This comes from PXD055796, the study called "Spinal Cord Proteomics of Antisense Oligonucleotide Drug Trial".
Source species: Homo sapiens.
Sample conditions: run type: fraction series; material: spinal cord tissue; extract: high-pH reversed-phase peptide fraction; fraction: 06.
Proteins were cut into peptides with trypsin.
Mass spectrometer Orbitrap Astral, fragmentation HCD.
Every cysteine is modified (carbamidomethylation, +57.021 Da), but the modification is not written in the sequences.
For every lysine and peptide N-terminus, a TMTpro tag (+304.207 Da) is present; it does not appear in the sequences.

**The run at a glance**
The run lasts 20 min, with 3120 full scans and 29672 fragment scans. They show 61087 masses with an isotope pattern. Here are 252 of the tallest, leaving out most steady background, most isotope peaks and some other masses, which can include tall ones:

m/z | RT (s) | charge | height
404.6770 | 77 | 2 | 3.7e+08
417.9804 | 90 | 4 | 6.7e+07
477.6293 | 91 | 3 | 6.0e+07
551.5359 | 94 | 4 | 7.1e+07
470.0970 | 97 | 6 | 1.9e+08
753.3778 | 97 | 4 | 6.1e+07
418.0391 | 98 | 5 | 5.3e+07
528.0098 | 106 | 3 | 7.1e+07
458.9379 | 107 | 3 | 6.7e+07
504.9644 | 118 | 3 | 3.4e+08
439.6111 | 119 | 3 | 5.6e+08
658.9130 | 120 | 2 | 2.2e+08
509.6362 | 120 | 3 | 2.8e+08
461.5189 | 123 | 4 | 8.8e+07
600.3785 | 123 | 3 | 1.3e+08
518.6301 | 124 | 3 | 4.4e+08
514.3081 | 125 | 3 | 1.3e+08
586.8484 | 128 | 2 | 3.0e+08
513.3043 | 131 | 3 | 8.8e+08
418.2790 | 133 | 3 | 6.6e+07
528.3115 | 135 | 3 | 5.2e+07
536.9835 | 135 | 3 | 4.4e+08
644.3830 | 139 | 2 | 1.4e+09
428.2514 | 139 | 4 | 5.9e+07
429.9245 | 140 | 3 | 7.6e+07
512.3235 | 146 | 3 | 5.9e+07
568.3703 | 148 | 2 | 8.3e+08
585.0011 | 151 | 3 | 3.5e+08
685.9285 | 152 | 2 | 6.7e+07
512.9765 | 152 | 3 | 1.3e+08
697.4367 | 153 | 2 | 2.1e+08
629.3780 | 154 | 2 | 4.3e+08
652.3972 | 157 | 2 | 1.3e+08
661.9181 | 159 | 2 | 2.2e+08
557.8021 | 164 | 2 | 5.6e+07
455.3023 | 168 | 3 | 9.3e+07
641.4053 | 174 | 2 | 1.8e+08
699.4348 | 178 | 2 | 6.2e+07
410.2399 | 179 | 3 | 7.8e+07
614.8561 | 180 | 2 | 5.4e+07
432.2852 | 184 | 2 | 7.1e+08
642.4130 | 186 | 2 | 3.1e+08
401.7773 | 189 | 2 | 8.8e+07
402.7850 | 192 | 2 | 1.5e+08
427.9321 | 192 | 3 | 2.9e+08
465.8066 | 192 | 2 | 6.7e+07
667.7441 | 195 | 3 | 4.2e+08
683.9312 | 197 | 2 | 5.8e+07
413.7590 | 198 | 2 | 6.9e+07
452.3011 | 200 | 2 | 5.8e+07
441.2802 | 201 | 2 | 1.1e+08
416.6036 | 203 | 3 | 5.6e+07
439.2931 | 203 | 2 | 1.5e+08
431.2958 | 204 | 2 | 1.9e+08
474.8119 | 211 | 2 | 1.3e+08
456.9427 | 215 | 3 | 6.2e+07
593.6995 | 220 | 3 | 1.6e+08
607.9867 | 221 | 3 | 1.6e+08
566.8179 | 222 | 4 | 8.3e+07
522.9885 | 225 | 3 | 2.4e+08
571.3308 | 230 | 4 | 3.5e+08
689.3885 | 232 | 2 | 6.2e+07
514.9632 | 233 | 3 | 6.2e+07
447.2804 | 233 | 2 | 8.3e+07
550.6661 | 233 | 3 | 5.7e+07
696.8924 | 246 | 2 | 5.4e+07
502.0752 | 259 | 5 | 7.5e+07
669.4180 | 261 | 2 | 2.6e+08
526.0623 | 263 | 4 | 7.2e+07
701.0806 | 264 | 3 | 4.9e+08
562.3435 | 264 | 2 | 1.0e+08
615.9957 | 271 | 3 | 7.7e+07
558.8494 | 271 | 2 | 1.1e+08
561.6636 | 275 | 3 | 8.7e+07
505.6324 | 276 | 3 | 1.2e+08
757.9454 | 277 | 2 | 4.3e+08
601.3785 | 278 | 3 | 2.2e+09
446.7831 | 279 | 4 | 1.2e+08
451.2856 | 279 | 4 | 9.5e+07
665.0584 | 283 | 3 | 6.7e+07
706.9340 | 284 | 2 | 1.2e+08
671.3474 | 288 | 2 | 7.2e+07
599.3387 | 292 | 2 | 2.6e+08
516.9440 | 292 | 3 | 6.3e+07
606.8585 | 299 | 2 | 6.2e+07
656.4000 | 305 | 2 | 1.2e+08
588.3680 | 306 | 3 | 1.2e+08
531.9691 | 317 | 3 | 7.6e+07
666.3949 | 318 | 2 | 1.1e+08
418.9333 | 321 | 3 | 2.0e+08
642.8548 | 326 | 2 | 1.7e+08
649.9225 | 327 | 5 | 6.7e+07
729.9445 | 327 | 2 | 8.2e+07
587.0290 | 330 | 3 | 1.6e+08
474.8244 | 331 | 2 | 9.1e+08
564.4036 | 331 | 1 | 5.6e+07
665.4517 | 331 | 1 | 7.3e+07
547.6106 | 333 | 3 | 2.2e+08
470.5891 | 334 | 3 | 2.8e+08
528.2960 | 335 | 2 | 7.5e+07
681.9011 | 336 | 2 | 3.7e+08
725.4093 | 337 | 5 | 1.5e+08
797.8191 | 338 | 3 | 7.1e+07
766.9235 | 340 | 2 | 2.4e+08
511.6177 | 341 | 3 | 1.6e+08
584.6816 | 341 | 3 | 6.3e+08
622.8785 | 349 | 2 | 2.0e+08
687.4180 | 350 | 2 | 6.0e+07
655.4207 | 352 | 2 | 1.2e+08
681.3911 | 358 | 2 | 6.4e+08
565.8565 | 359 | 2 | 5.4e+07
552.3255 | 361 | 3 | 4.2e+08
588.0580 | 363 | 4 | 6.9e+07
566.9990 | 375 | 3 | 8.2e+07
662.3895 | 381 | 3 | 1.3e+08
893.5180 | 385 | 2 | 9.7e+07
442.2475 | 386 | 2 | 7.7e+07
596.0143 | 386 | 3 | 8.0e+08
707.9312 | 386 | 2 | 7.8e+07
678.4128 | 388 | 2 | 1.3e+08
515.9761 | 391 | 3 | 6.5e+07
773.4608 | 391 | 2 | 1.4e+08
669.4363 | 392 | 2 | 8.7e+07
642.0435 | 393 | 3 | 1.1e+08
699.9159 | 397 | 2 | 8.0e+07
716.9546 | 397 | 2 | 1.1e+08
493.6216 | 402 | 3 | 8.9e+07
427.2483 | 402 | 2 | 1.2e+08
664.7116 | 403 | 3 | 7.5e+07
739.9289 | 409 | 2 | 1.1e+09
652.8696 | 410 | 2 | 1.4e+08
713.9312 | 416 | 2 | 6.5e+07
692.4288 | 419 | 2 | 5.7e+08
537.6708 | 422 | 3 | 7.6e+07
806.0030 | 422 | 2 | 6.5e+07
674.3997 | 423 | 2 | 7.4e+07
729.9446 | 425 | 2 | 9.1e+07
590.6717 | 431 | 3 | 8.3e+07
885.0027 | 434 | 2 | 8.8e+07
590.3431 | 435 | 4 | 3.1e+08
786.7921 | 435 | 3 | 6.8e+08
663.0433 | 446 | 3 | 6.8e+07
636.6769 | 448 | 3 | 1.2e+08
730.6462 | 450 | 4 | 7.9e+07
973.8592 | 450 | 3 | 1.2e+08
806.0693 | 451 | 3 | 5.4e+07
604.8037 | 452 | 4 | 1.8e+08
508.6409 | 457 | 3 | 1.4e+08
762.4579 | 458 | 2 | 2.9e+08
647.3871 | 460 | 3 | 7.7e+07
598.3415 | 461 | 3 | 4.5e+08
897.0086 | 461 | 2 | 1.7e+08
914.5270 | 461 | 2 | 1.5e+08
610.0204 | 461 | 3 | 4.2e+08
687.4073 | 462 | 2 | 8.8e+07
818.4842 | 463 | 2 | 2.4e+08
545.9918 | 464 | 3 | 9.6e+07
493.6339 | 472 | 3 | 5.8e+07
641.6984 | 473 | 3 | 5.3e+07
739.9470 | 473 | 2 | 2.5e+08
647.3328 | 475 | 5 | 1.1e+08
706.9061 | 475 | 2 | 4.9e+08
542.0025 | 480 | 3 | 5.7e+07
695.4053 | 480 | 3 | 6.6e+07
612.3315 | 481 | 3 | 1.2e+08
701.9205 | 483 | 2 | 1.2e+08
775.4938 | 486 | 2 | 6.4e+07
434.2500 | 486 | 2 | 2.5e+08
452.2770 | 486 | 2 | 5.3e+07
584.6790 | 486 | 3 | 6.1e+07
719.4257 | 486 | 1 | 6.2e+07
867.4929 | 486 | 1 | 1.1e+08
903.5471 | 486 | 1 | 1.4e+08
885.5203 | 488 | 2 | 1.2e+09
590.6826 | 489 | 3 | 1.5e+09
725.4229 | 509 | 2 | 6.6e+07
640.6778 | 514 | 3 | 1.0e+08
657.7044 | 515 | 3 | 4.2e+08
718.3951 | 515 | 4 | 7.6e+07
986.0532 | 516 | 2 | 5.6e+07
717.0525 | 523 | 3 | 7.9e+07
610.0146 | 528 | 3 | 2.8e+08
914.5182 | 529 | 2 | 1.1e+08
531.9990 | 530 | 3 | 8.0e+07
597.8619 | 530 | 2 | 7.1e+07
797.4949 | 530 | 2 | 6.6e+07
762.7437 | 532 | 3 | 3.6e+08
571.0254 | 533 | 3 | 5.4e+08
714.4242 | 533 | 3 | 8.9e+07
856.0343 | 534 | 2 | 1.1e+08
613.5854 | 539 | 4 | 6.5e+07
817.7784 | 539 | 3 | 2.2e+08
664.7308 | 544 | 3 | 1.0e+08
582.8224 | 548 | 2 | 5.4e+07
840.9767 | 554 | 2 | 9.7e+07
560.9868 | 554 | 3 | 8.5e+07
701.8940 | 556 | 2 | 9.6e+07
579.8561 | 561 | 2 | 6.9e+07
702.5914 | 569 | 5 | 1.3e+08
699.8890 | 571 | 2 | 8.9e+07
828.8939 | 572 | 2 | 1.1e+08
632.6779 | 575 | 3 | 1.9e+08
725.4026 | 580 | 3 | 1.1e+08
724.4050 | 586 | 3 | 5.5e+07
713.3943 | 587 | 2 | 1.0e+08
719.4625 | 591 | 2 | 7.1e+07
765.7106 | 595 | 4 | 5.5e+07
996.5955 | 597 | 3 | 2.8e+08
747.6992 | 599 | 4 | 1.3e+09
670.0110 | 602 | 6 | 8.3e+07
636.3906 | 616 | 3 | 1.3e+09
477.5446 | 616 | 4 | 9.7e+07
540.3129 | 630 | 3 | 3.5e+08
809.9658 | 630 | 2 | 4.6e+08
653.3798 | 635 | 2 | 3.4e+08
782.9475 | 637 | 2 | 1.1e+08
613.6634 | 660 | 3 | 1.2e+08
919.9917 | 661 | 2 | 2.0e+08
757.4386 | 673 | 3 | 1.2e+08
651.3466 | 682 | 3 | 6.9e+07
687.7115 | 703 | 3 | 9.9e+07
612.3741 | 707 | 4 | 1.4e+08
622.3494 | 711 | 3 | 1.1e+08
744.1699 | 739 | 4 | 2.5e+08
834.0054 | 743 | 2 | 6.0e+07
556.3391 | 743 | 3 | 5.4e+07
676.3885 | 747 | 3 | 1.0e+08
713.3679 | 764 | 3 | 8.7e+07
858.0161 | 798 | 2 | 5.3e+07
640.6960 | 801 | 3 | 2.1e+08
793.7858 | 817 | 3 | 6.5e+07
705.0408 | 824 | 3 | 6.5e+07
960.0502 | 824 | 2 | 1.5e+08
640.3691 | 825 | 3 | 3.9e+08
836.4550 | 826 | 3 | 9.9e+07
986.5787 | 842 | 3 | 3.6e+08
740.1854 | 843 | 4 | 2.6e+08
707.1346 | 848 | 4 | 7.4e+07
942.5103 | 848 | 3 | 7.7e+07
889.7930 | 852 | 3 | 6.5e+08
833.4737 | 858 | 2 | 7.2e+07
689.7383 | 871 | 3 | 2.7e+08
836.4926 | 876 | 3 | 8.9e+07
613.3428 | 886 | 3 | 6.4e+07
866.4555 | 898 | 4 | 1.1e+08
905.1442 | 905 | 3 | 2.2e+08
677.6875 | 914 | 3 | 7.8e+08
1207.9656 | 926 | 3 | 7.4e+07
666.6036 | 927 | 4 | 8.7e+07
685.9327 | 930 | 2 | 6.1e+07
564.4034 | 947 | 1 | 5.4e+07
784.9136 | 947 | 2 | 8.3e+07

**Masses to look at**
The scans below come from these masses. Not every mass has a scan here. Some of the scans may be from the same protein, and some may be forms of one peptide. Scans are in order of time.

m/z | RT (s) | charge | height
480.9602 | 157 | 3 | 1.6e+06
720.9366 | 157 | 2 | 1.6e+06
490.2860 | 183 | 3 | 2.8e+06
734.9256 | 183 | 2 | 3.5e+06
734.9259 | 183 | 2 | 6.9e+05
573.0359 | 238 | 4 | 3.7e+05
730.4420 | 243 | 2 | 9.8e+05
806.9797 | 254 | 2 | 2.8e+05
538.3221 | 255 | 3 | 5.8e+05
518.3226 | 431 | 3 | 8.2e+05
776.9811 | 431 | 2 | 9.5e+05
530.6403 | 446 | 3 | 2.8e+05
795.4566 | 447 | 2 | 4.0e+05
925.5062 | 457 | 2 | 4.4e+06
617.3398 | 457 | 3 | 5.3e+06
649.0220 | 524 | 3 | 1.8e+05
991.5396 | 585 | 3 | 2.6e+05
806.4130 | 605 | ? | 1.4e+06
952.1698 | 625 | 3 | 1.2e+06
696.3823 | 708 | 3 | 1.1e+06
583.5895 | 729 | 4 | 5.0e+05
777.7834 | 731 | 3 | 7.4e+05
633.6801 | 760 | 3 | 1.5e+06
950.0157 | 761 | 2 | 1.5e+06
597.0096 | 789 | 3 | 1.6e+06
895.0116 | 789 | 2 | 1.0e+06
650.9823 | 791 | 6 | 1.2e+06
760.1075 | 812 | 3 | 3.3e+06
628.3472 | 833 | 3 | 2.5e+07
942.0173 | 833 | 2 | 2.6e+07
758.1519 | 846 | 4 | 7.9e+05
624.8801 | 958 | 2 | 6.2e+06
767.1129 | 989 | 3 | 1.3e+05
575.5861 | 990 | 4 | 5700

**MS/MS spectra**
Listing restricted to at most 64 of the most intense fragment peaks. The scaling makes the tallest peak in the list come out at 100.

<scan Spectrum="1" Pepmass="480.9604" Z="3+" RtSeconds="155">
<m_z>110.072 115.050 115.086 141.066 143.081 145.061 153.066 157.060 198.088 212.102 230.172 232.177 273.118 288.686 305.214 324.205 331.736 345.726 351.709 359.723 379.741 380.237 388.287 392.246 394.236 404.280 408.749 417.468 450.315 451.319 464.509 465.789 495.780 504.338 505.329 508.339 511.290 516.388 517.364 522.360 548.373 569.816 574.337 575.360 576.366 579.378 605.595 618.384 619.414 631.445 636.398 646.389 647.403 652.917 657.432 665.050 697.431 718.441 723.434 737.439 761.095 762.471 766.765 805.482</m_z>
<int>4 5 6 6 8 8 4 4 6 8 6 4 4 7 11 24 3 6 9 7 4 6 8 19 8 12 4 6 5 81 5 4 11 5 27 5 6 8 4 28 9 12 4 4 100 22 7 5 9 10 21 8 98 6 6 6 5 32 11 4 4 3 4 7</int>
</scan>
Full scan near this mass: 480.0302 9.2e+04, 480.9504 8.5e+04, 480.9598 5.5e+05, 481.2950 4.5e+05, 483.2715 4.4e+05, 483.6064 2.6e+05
Top hit: SLAAASGGAK [confident]
Interpreted peaks:
| m/z | ion |
|---|---|
| 576.37 | b3 |
| 647.40 | b4 |
| 451.32 | y1 |
| 718.44 | b5 |
| 522.36 | y2 |
| 505.33 | b2 |
| 579.38 | y3 |
| 636.40 | y4 |
| 392.25 | b1 |
| 723.43 | y5 |
| 305.21 | tag ion |
| 548.37 | a3 |
| 143.08 | internal-AA |
| 145.06 | internal-SG |
| 115.09 | internal-AA-CO |
| 115.05 | internal-GG |
| 618.38 | y4-H2O |
| 273.12 | internal-ASGG |

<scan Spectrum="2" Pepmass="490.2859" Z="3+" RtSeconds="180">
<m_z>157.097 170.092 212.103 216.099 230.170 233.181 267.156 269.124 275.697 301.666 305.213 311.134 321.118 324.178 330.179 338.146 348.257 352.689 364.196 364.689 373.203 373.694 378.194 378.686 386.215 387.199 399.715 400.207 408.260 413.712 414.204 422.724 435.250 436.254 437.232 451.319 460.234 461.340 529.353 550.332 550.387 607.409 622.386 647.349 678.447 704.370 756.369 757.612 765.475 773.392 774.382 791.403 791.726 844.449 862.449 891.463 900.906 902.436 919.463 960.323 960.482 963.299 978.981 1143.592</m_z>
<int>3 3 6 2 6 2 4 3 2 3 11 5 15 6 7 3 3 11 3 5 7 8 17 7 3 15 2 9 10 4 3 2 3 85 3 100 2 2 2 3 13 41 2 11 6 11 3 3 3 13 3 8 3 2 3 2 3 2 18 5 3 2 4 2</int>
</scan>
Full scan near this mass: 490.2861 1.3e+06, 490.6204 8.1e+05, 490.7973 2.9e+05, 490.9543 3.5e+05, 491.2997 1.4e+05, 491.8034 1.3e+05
Top hit: MPNGSAGVK [confident]
Interpreted peaks:
| m/z | ion |
|---|---|
| 451.32 | y1 |
| 436.25 | b1 |
| 607.41 | y3 |
| 919.46 | b7 |
| 773.39 | b5-H2O |
| 550.39 | y2 |
| 305.21 | tag ion |
| 704.37 | b4 |
| 647.35 | b3 |
| 408.26 | a1 |
| 791.40 | b5 |
| 678.45 | y4 |
| 212.10 | internal-PN |
| 774.38 | b5-NH3 |
| 157.10 | internal-GV |
| 269.12 | internal-PNG |
| 765.48 | y5 |
| 216.10 | internal-GSA |
| 275.70 | y2^2 |
| 902.44 | b7-NH3 |
| 891.46 | a7 |

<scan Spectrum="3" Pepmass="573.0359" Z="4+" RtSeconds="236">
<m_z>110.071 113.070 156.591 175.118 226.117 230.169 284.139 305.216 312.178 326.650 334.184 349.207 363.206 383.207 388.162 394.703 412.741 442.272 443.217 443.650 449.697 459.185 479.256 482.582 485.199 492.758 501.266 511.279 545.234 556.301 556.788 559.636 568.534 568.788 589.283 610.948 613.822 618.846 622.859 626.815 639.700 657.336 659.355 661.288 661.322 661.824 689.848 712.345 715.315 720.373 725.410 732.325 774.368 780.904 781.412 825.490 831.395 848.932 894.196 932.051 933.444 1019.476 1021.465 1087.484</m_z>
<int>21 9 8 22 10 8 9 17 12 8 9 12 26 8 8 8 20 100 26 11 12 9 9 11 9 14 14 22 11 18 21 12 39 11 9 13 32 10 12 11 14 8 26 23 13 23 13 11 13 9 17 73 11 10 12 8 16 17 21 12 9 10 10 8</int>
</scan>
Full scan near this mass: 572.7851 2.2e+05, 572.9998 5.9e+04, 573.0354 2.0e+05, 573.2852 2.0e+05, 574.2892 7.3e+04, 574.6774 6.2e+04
Top hit: HPWVCQ(deam)RSTVASMMHR picked at isotope +1 [probable]
Interpreted peaks:
| m/z | ion |
|---|---|
| 442.27 | b1 |
| 732.33 | y6 |
| 568.53 | prec-NH3^4 |
| 443.22 | y3 |
| 363.21 | b3^2 |
| 661.29 | y5 |
| 175.12 | y1 |
| 110.07 | immonium H |
| 412.74 | b4^2 |
| 305.22 | tag ion |
| 848.93 | b12-H2O^2 |
| 725.41 | b3 |
| 831.40 | y7 |
| 492.76 | b5^2 |
| 312.18 | y2 |
| 568.79 | prec-NH3^4 M+1 |
| 626.82 | b7-NH3^2 |
| 1019.48 | y9 |
| 284.14 | internal-PW |
| 383.21 | internal-PWV |
| 156.59 | y2^2 |

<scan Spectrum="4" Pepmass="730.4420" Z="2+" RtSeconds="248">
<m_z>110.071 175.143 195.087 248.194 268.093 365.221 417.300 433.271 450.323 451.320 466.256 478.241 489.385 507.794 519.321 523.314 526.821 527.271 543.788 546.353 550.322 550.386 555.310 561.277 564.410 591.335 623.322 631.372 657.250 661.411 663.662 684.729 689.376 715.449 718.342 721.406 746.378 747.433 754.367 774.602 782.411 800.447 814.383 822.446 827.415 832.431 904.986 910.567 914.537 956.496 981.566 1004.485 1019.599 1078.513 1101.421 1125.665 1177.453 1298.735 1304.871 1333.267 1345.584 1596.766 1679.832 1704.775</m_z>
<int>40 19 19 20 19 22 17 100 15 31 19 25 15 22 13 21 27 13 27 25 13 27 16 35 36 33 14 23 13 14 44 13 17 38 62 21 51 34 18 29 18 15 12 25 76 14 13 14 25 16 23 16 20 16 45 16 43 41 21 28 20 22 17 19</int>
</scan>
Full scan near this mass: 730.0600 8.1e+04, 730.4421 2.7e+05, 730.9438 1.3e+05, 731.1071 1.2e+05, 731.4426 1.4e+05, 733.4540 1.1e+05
Top hit: QINSYVK [probable]
Interpreted peaks:
| m/z | ion |
|---|---|
| 433.27 | b1 |
| 747.43 | b4 |
| 451.32 | y1 |
| 550.39 | y2 |
| 914.54 | y5 |
| 546.35 | b2 |

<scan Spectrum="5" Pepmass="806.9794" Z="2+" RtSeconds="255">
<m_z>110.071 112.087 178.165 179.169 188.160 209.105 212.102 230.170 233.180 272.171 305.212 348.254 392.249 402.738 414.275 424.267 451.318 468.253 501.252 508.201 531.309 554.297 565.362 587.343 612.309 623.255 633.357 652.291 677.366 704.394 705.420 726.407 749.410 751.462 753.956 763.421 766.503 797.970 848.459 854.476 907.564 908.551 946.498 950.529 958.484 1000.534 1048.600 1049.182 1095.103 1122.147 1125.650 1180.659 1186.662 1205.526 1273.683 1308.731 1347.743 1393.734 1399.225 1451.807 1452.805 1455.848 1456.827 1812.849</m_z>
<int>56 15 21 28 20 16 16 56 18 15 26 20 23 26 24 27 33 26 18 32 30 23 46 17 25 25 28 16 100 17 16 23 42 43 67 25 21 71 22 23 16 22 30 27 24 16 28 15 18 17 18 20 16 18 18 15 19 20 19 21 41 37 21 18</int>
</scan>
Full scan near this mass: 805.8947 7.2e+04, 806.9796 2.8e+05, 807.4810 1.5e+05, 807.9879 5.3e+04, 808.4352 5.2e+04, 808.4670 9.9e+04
Top hit: GGSVGSLSVNK [probable]
Interpreted peaks:
| m/z | ion |
|---|---|
| 797.97 | prec-H2O^2 |
| 565.36 | y2 |
| 751.46 | y4 |
| 749.41 | b6 |
| 451.32 | y1 |
| 1048.60 | b9 |
| 424.27 | y5-NH3^2 |
| 305.21 | tag ion |
| 587.34 | b4-H2O |

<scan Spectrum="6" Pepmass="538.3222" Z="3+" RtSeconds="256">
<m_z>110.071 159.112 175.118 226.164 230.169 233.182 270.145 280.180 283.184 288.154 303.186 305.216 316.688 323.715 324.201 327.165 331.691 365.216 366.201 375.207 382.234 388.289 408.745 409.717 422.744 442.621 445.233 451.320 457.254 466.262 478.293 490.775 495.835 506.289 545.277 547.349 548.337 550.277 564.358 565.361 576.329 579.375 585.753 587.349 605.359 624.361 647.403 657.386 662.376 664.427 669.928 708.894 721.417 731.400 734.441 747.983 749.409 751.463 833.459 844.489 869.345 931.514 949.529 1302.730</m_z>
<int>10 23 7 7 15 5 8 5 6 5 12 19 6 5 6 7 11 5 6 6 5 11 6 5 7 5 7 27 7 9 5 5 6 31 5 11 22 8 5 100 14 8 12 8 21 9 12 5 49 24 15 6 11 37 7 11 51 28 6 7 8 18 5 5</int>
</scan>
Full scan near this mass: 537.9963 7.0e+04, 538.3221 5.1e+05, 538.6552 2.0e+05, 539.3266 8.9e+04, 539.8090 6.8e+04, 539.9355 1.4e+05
Same neutral mass as scan 5, in a different charge state and at about the same time. Recurring here: scan 5's b6, y1, y2 and y4.
Top hit: GGSVGSLSVNK [confident]
Interpreted peaks:
| m/z | ion |
|---|---|
| 565.36 | y2 |
| 749.41 | b6 |
| 662.38 | b5 |
| 731.40 | b6-H2O |
| 506.29 | b3 |
| 751.46 | y4 |
| 451.32 | y1 |
| 664.43 | y3 |
| 548.34 | y2-NH3 |
| 605.36 | b4 |
| 305.22 | tag ion |
| 931.51 | b8-H2O |
| 647.40 | y3-NH3 |
| 547.35 | y2-H2O |
| 721.42 | a6 |
| 270.15 | internal-SLS-H2O |
| 587.35 | b4-H2O |
| 844.49 | b7-H2O |
| 734.44 | y4-NH3 |
| 226.16 | y1^2 |
| 324.20 | y3-NH3^2 |
| 283.18 | y2^2 |
| 949.53 | b8 |
| 478.29 | a3 |
| 288.15 | internal-SLS |

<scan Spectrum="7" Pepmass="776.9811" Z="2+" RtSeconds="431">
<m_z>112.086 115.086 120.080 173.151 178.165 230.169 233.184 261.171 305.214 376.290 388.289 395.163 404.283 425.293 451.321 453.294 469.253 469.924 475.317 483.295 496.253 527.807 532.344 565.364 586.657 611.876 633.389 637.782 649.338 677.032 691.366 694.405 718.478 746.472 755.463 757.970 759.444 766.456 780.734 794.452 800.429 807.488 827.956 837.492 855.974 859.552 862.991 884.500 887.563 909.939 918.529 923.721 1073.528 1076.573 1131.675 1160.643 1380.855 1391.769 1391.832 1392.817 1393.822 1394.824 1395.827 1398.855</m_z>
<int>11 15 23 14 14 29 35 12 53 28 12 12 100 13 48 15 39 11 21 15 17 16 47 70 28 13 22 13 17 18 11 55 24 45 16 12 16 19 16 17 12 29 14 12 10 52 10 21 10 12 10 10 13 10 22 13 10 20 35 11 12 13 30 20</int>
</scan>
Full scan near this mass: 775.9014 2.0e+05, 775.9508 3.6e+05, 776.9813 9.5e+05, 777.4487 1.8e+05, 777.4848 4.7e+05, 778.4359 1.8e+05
Top hit: VQTLIENK [confident]
Interpreted peaks:
| m/z | ion |
|---|---|
| 404.28 | b1 |
| 565.36 | y2 |
| 694.41 | y3 |
| 305.21 | tag ion |
| 859.55 | b5 |
| 451.32 | y1 |
| 532.34 | b2 |
| 746.47 | b4 |
| 807.49 | y4 |
| 376.29 | a1 |
| 718.48 | a4 |
| 633.39 | b3 |
| 1131.68 | y7-H2O |

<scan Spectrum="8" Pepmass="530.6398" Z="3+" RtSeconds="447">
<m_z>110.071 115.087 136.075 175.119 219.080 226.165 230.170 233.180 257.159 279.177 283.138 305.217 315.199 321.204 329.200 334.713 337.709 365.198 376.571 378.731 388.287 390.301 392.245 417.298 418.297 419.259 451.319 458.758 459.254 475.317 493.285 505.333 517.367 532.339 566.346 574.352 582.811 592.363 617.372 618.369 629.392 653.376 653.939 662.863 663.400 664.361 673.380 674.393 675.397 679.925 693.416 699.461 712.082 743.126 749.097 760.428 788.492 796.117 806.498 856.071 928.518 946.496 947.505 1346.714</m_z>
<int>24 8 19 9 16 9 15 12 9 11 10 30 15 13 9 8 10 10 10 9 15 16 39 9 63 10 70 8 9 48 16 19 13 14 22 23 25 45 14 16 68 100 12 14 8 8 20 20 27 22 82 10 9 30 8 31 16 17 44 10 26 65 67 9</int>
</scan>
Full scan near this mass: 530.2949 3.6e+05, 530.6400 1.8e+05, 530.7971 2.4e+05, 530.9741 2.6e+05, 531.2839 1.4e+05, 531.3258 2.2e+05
Top hit: SISTLMSDK [confident]
Interpreted peaks:
| m/z | ion |
|---|---|
| 653.38 | y3 |
| 693.42 | b4 |
| 451.32 | y1 |
| 592.36 | b3 |
| 806.50 | b5 |
| 392.25 | b1 |
| 305.22 | tag ion |
| 675.40 | b4-H2O |
| 574.35 | b3-H2O |
| 566.35 | y2 |
| 505.33 | b2 |
| 788.49 | b5-H2O |
| 226.17 | y1^2 |

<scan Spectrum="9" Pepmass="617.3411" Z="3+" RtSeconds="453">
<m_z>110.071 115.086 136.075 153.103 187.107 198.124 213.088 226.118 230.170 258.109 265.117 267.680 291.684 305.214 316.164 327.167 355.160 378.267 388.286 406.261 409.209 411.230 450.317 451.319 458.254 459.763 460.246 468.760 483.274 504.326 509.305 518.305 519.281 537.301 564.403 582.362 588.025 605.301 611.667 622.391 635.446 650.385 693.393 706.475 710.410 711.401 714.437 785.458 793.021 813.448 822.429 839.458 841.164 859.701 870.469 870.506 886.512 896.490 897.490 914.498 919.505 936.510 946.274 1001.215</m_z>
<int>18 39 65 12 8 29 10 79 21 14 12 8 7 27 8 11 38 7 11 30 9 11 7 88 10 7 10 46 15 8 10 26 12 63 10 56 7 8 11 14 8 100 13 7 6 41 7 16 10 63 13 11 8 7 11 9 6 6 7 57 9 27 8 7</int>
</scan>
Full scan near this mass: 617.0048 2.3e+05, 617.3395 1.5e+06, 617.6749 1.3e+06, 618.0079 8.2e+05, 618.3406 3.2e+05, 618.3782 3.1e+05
Top hit: TMLYTPQEMK [confident]
Interpreted peaks:
| m/z | ion |
|---|---|
| 650.39 | b3 |
| 451.32 | y1 |
| 226.12 | internal-PQ |
| 136.08 | immonium Y |
| 537.30 | b2 |
| 813.45 | b4 |
| 914.50 | b5 |
| 582.36 | y2 |
| 468.76 | y5^2 |
| 711.40 | y3 |
| 355.16 | internal-PQE |
| 406.26 | b1 |
| 198.12 | internal-PQ-CO |
| 305.21 | tag ion |
| 936.51 | y5 |
| 785.46 | a4 |
| 622.39 | a3 |
| 258.11 | internal-QE |
| 693.39 | y3-H2O |
| 822.43 | y4-NH3 |
| 265.12 | internal-YT |
| 519.28 | y6^2 |
| 839.46 | y4 |
| 327.17 | internal-TPQ |
| 411.23 | y4-H2O^2 |
| 611.67 | prec-NH3^3 |
| 460.25 | y5-NH3^2 |
| 509.31 | a2 |
| 291.68 | y2^2 |
| 378.27 | a1 |
| 897.49 | b5-H2O M+1 |
| 896.49 | b5-H2O |

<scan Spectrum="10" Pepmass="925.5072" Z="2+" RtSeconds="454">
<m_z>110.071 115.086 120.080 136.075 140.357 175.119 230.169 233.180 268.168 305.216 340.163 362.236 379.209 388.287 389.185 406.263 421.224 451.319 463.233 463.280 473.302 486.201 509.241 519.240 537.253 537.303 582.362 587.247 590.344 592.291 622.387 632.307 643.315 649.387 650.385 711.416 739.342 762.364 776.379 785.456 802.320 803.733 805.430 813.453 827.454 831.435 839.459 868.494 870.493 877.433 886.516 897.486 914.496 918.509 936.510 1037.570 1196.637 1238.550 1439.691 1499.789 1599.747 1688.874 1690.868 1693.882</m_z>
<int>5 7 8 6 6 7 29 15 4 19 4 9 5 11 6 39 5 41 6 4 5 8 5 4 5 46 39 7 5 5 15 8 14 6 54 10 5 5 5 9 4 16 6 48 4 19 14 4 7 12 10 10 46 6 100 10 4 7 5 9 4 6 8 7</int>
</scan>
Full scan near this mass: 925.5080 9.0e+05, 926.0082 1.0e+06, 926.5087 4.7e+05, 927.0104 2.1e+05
The same neutral mass as scan 9, in a different charge state and at about the same time. Shared peaks include scan 9's b3, b4, b5, y1, y2, y3, y4 and y5.
Top hit: TMLYTPQEMK [confident]
Interpreted peaks:
| m/z | ion |
|---|---|
| 936.51 | y5 |
| 650.39 | b3 |
| 813.45 | b4 |
| 914.50 | b5 |
| 537.30 | b2 |
| 451.32 | y1 |
| 582.36 | y2 |
| 406.26 | b1 |
| 305.22 | tag ion |
| 622.39 | a3 |
| 839.46 | y4 |
| 711.42 | y3 |
| 1037.57 | y6 |
| 785.46 | a4 |
| 486.20 | internal-PQEM |
| 136.08 | immonium Y |
| 918.51 | y5-H2O |
| 509.24 | internal-MLYT |

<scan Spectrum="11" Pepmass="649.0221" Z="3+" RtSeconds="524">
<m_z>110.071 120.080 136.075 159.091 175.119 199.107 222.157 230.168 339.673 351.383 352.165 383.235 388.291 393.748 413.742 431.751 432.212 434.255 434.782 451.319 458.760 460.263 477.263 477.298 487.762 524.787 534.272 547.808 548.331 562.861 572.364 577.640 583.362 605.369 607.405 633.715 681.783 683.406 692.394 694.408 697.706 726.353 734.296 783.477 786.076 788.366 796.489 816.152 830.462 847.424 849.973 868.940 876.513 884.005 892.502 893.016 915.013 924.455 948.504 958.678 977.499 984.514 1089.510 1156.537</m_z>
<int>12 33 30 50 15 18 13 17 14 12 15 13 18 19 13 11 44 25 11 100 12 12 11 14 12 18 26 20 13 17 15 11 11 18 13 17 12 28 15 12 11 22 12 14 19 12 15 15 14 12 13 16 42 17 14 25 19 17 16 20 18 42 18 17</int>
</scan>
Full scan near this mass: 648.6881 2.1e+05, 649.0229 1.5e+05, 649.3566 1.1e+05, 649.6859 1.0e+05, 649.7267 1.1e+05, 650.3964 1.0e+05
Top hit: GDSGGQGLWVTMK picked at isotope +1 [unlikely]
Interpreted peaks:
| m/z | ion |
|---|---|
| 451.32 | y1 |
| 159.09 | immonium W |
| 683.41 | y3 |
| 383.24 | y4-NH3^2 |
| 477.26 | b2 |

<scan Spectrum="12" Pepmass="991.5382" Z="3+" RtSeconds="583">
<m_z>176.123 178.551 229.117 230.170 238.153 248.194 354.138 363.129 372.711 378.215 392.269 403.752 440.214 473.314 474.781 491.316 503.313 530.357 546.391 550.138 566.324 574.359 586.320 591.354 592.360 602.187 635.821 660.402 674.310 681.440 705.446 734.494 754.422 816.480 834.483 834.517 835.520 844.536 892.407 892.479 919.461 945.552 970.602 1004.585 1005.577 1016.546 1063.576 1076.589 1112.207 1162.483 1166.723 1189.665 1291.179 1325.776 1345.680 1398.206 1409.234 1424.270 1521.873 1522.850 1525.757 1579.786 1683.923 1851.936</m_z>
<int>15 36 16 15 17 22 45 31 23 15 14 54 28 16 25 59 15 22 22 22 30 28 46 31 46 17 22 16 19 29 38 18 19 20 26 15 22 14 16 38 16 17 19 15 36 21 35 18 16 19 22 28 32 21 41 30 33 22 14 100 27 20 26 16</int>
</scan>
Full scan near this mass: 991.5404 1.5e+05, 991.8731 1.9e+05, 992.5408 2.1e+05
Top hit: SVTLEQNLTCPGSDLKPFTTR [probable]
Interpreted peaks:
| m/z | ion |
|---|---|
| 1522.85 | y11 |
| 491.32 | b2 |
| 592.36 | b3 |
| 705.45 | b4 |
| 892.48 | y13^2 |
| 1291.18 | y20^2 |
| 574.36 | b3-H2O |
| 1189.67 | b8 |
| 834.48 | b5 |
| 1166.72 | y7 |
| 816.48 | b5-H2O |
| 1076.59 | b7 |

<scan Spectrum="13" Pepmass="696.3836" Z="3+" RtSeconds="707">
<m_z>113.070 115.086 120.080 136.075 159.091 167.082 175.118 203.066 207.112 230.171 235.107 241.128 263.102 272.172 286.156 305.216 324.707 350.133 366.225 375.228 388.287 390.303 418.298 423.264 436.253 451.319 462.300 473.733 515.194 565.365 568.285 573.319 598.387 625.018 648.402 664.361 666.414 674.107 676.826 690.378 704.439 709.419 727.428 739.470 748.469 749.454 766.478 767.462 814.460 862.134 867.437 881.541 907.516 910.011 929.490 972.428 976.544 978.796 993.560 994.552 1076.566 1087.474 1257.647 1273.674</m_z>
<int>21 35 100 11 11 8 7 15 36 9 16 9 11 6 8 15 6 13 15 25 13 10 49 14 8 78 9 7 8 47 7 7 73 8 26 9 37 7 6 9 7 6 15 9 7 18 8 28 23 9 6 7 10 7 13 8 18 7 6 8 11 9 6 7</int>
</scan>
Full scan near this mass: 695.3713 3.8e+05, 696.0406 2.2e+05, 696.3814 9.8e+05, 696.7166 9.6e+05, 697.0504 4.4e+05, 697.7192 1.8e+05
Top hit: LFTTRSFDSEFK picked at isotope +1 [probable]
Interpreted peaks:
| m/z | ion |
|---|---|
| 120.08 | immonium F |
| 451.32 | y1 |
| 598.39 | y2 |
| 418.30 | b1 |
| 565.37 | b2 |
| 666.41 | b3 |
| 207.11 | internal-SF-CO |
| 767.46 | b4 |
| 648.40 | b3-H2O |
| 814.46 | y4 |
| 749.45 | b4-H2O |
| 235.11 | internal-SF |
| 727.43 | y3 |
| 203.07 | internal-DS |
| 305.22 | tag ion |
| 929.49 | y5 |
| 350.13 | internal-SFD |
| 1076.57 | y6 |
| 263.10 | internal-FD |
| 390.30 | a1 |
| 739.47 | a4 |
| 690.38 | prec-NH3^3 |
| 993.56 | b6-NH3 |
| 709.42 | y3-H2O |

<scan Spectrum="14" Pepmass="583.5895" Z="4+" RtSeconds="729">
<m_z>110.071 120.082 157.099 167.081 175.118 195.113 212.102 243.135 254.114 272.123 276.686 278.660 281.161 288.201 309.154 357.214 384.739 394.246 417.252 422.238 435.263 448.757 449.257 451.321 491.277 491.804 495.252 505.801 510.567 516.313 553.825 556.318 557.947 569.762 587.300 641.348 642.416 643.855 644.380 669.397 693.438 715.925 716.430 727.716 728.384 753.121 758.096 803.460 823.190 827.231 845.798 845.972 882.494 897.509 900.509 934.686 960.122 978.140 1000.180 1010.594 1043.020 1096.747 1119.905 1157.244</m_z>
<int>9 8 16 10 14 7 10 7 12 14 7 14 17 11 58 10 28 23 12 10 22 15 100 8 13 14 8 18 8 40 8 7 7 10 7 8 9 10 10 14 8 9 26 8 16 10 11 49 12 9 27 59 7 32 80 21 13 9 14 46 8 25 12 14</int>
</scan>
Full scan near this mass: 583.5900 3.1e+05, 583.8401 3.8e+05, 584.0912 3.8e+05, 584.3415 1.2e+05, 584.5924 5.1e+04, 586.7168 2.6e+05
Top hit: NHLVEIPPNLPSSLVELR [confident]
Interpreted peaks:
| m/z | ion |
|---|---|
| 449.26 | b5^2 |
| 900.51 | y8 |
| 309.15 | internal-PPN |
| 803.46 | y7 |
| 1010.59 | b6 |
| 516.31 | y4 |
| 897.51 | b5 |
| 384.74 | b4^2 |
| 716.43 | y6 |
| 505.80 | b6^2 |
| 278.66 | b2^2 |
| 175.12 | y1 |
| 669.40 | b3 |
| 272.12 | internal-PSS |
| 254.11 | internal-PSS-H2O |
| 417.25 | y3 |
| 288.20 | y2 |
| 212.10 | internal-PN |
| 422.24 | internal-IPPN |
| 110.07 | immonium H |
| 556.32 | b2 |
| 243.14 | internal-EI |
| 195.11 | internal-PP |
| 882.49 | y8-H2O |

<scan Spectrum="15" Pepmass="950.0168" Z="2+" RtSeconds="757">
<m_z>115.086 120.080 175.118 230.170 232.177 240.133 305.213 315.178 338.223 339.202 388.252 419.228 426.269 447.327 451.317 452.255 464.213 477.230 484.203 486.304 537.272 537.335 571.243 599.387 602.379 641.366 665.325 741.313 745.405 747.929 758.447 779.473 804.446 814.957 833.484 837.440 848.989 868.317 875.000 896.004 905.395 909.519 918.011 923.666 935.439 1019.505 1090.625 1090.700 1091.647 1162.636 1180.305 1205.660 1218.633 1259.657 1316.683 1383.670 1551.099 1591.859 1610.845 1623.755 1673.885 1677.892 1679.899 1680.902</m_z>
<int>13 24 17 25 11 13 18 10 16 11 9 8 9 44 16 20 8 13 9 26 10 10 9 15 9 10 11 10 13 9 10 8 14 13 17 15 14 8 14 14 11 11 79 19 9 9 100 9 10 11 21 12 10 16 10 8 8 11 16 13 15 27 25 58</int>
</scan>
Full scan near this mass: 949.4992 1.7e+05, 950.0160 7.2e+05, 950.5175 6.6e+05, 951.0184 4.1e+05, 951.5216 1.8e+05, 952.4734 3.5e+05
Top hit: M(ox)IEN(deam)GSLSFLPTLR [probable]
Interpreted peaks:
| m/z | ion |
|---|---|
| 1090.63 | y10 |
| 918.01 | prec-CH4SO^2 |
| 486.30 | y4 |
| 120.08 | immonium F |
| 452.26 | b1 |
| 305.21 | tag ion |
| 833.48 | y7 |
| 175.12 | y1 |
| 599.39 | y5 |
| 745.41 | b4-CH4SO |
| 1205.66 | y11 |
| 537.34 | a2 |
| 1316.68 | y12-H2O |
| 935.44 | b6-H2O |

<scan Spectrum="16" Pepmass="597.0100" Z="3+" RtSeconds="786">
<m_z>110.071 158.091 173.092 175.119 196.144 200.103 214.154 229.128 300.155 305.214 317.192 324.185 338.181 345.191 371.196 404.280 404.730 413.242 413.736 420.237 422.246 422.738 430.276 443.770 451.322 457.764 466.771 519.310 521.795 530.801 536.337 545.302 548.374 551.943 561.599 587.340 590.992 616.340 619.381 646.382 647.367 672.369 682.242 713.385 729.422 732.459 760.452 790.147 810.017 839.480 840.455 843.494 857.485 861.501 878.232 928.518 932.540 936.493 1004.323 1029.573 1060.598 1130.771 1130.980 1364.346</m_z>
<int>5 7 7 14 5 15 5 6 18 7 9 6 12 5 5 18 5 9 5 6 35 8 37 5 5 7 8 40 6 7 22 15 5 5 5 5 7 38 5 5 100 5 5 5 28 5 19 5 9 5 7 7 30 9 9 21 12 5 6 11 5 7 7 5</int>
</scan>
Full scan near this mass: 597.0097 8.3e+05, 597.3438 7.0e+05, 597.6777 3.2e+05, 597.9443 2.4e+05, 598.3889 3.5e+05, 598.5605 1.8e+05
Top hit: VDQLTAQLADLAAR [confident]
Interpreted peaks:
| m/z | ion |
|---|---|
| 647.37 | b3 |
| 519.31 | b2 |
| 616.34 | y6 |
| 430.28 | y4 |
| 857.49 | y8 |
| 729.42 | y7 |
| 928.52 | y9 |
| 760.45 | b4 |
| 404.28 | b1 |
| 300.16 | internal-LAD |
| 200.10 | internal-AQ |
| 545.30 | y5 |
| 175.12 | y1 |
| 932.54 | b6 |
| 1029.57 | y10 |
| 861.50 | b5 |
| 317.19 | y3 |
| 840.46 | y8-NH3 |
| 158.09 | y1-NH3 |
| 173.09 | internal-TA |
| 843.49 | b5-H2O |
| 305.21 | tag ion |
| 420.24 | y8-H2O^2 |
| 229.13 | y2-NH3 |
| 1060.60 | b7 |
| 839.48 | y8-H2O |
| 732.46 | a4 |
| 619.38 | a3 |

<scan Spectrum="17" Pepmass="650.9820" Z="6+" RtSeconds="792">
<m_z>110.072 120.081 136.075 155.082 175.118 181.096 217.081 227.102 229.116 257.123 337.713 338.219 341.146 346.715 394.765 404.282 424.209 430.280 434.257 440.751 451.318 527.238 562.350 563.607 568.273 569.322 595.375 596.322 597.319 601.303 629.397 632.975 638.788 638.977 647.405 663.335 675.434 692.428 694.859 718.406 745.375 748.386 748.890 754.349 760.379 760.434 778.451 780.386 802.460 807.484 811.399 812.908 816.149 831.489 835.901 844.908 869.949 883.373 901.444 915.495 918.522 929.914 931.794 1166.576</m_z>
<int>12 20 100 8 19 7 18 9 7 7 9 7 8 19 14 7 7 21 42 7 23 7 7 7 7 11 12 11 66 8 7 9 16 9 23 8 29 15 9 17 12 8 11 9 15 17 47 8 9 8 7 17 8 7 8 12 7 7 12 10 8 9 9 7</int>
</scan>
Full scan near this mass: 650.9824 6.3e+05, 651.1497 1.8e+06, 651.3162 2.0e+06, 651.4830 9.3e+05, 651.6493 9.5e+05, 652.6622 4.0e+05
Top hit: EYYSEADASHCIQQILEAVLHCHQM(ox)GVVHR [probable]
Interpreted peaks:
| m/z | ion |
|---|---|
| 136.08 | immonium Y |
| 597.32 | b2 |
| 434.26 | b1 |
| 175.12 | y1 |
| 812.91 | y14-CH4SO^2 |
| 638.79 | y10^2 |
| 760.38 | b3 |
| 110.07 | immonium H |
| 844.91 | y14^2 |
| 901.44 | y15^2 |
| 748.89 | y13-CH4SO^2 M+1 |
| 569.32 | a2 |
| 915.50 | y8-CH4SO |
| 929.91 | b13^2 |
| 835.90 | y14-H2O^2 |
| 780.39 | y13^2 |
| 601.30 | y15^3 |
| 748.39 | y13-CH4SO^2 |
| 563.61 | y14^3 |

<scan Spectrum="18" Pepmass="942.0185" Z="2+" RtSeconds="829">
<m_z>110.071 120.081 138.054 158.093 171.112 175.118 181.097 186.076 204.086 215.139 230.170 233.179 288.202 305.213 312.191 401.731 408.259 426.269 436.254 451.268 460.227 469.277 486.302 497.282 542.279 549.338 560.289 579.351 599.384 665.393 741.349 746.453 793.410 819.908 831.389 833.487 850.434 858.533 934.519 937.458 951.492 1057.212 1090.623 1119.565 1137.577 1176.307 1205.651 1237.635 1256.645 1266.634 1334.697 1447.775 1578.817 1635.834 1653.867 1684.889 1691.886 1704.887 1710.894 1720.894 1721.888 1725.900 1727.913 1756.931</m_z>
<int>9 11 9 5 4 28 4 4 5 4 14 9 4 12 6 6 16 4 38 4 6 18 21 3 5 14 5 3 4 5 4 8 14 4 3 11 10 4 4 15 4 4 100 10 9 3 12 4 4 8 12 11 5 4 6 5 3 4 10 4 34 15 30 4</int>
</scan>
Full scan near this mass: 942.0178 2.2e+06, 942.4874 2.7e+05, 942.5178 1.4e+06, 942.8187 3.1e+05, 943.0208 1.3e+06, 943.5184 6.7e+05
Relative to scan 15, this peptide measures about 16.00 Da lighter. The peaks in common include scan 15's y1, y4, y5, y7, y10 and y11. Shifted by that mass: scan 15's b1 to 436.25.
Top hit: MIEN(deam)GSLSFLPTLR [confident]
Interpreted peaks:
| m/z | ion |
|---|---|
| 1090.62 | y10 |
| 436.25 | b1 |
| 175.12 | y1 |
| 486.30 | y4 |
| 469.28 | y4-NH3 |
| 408.26 | a1 |
| 937.46 | b6 |
| 549.34 | b2 |
| 793.41 | b4 |
| 305.21 | tag ion |
| 1205.65 | y11 |
| 1334.70 | y12 |
| 1447.78 | y13 |
| 833.49 | y7 |
| 120.08 | immonium F |
| 850.43 | b5 |
| 1119.57 | b8-H2O |
| 1137.58 | b8 |
| 1266.63 | b9-H2O |
| 746.45 | y6 |
| 312.19 | internal-LPT |
| 158.09 | y1-NH3 |
| 599.38 | y5 |
| 288.20 | y2 |
| 215.14 | internal-TL |
| 1691.89 | b13-NH3 |

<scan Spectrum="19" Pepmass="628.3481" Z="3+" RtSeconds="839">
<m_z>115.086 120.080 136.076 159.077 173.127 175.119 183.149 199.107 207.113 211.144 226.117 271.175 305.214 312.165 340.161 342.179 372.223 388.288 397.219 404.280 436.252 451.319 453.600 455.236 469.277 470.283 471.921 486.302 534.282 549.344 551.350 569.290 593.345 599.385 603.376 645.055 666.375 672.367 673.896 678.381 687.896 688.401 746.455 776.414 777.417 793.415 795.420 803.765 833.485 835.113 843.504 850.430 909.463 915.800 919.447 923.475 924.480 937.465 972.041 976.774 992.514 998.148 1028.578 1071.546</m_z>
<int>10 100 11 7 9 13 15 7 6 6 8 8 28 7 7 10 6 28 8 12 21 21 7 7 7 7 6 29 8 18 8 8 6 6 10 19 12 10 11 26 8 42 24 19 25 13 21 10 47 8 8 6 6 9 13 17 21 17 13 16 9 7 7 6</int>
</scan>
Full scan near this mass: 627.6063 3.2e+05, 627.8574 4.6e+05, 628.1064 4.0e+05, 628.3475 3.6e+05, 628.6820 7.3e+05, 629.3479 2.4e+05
The same neutral mass as scan 18, in a different charge state and at about the same time. Shared peaks include scan 18's b4, b5, b6, y1, y4, y5, y6 and y7.
Top hit: MIEN(deam)GSLSFLPTLR [confident]
Interpreted peaks:
| m/z | ion |
|---|---|
| 120.08 | immonium F |
| 833.49 | y7 |
| 486.30 | y4 |
| 305.21 | tag ion |
| 678.38 | b3 |
| 746.46 | y6 |
| 436.25 | b1 |
| 549.34 | b2 |
| 937.47 | b6 |
| 175.12 | y1 |
| 919.45 | b6-H2O |
| 793.42 | b4 |
| 271.18 | y2-NH3 |
| 469.28 | y4-NH3 |
| 850.43 | b5 |
| 599.39 | y5 |
| 909.46 | a6 |
| 372.22 | y3-NH3 |

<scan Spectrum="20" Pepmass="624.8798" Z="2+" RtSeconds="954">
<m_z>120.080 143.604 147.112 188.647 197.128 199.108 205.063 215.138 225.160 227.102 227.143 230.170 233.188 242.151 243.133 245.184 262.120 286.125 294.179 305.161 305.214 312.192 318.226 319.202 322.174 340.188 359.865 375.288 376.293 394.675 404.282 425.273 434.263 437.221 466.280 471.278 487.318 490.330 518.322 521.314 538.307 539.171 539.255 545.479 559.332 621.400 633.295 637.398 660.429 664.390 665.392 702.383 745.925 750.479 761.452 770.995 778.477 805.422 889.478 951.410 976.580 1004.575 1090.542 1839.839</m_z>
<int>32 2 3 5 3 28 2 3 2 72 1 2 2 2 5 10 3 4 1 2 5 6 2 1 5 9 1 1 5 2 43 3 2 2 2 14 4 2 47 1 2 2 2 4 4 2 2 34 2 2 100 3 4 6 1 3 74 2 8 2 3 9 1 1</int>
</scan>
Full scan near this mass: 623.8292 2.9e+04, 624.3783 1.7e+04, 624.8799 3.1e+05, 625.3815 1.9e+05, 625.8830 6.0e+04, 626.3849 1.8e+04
Top hit: VNFLPEII [probable]
Interpreted peaks:
| m/z | ion |
|---|---|
| 665.39 | b3 |
| 778.48 | b4 |
| 227.10 | internal-PE |
| 518.32 | b2 |
| 404.28 | b1 |
| 637.40 | a3 |
| 120.08 | immonium F |
| 199.11 | internal-PE-CO |
| 471.28 | y4 |
| 245.18 | y2 |
| 340.19 | internal-LPE |
| 1004.58 | b6 |
| 750.48 | a4 |
| 243.13 | internal-EI |
| 376.29 | a1 |
| 322.17 | internal-LPE-H2O |
| 305.21 | tag ion |
| 976.58 | a6 |
| 262.12 | internal-NF |
| 215.14 | internal-EI-CO |
| 490.33 | a2 |
| 761.45 | b4-NH3 |

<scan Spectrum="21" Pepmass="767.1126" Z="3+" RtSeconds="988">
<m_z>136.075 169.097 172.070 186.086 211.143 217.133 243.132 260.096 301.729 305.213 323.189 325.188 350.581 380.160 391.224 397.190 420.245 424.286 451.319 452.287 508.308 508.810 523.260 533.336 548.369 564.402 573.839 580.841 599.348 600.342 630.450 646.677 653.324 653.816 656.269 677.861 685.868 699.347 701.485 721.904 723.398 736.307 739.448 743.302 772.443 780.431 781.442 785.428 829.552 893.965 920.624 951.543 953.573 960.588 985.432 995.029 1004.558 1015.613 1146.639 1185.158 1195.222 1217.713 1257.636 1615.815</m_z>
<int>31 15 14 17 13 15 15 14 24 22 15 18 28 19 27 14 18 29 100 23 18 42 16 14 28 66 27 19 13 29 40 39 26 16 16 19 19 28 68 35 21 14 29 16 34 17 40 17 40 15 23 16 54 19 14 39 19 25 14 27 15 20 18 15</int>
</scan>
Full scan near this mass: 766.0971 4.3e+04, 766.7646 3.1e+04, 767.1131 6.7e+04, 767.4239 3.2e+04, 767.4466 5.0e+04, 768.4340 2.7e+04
Top hit: LLVAQGEMALEEFLK [confident]
Interpreted peaks:
| m/z | ion |
|---|---|
| 451.32 | y1 |
| 701.49 | b4 |
| 564.40 | y2 |
| 829.55 | b5 |
| 630.45 | b3 |
| 1015.61 | b7 |
| 305.21 | tag ion |
| 951.54 | y5-H2O |
| 1146.64 | b8 |

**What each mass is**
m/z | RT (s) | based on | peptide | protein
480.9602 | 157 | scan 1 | SLAAASGGAK | DYNC1H1
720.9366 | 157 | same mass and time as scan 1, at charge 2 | SLAAASGGAK | DYNC1H1
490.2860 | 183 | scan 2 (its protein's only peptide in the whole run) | MPNGSAGVK | HSPA4L (rests on one peptide)
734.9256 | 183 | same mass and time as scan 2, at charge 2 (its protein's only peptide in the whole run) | MPNGSAGVK | HSPA4L (rests on one peptide)
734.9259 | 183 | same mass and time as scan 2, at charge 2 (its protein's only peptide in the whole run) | MPNGSAGVK | HSPA4L (rests on one peptide)
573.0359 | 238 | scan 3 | HPWVCQ(deam)RSTVASMMHR picked at isotope +1 | CAMK2B (or a close relative)
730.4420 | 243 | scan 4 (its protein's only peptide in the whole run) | QINSYVK | SERPINA6 (rests on one peptide)
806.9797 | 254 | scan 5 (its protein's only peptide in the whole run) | GGSVGSLSVNK | CCDC136 (rests on one peptide)
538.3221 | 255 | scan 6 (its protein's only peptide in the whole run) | GGSVGSLSVNK | CCDC136 (rests on one peptide)
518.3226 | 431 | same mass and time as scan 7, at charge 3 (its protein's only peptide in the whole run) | VQTLIENK | SGSM1 (rests on one peptide)
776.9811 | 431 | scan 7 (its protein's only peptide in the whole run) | VQTLIENK | SGSM1 (rests on one peptide)
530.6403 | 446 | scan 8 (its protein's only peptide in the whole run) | SISTLMSDK | SLC4A2 (rests on one peptide)
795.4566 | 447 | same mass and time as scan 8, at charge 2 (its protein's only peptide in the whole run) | SISTLMSDK | SLC4A2 (rests on one peptide)
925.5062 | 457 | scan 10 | TMLYTPQEMK | RUVBL1
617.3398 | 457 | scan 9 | TMLYTPQEMK | RUVBL1
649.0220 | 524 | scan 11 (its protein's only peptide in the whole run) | GDSGGQGLWVTMK picked at isotope +1 (only a guess) | DOCK2, if the peptide is right (rests on one peptide)
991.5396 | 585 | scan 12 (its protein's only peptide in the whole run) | SVTLEQNLTCPGSDLKPFTTR | ACSBG1 (rests on one peptide)
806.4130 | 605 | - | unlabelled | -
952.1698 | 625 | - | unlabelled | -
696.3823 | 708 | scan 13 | LFTTRSFDSEFK picked at isotope +1 | DYNC1H1
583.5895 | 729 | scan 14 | NHLVEIPPNLPSSLVELR | BGN
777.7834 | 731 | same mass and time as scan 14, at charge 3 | NHLVEIPPNLPSSLVELR | BGN
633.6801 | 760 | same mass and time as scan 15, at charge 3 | M(ox)IEN(deam)GSLSFLPTLR | BGN
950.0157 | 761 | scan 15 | M(ox)IEN(deam)GSLSFLPTLR | BGN
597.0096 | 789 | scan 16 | VDQLTAQLADLAAR | VCL
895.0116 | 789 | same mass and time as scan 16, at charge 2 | VDQLTAQLADLAAR | VCL
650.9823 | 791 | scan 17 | EYYSEADASHCIQQILEAVLHCHQM(ox)GVVHR | CAMK2B (or a close relative)
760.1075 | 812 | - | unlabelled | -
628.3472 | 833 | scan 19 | MIEN(deam)GSLSFLPTLR | BGN
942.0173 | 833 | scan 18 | MIEN(deam)GSLSFLPTLR | BGN
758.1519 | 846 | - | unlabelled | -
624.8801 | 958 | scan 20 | VNFLPEII | DYNC1H1
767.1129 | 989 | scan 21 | LLVAQGEMALEEFLK | DYNC1H1
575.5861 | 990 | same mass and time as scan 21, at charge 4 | LLVAQGEMALEEFLK | DYNC1H1

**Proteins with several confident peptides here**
- Scans 1, 13, 20 and 21: 4 peptides of Cytoplasmic dynein 1 heavy chain 1 (DYNC1H1, Q14204). These scans cover residues 737-744, 1450-1464, 4272-4283 and 4493-4502 of its 4646 residues.
- Scans 3 and 17: 2 peptides of Calcium/calmodulin-dependent protein kinase type II subunit beta (CAMK2B, Q13554). These scans cover residues 106-135 and 269-284 of its 666 residues. Each could also come from a close relative.
- Scans 14, 15, 18 and 19: 2 peptides of Biglycan (BGN, P21810). These scans cover residues 148-165 and 267-280 of its 368 residues.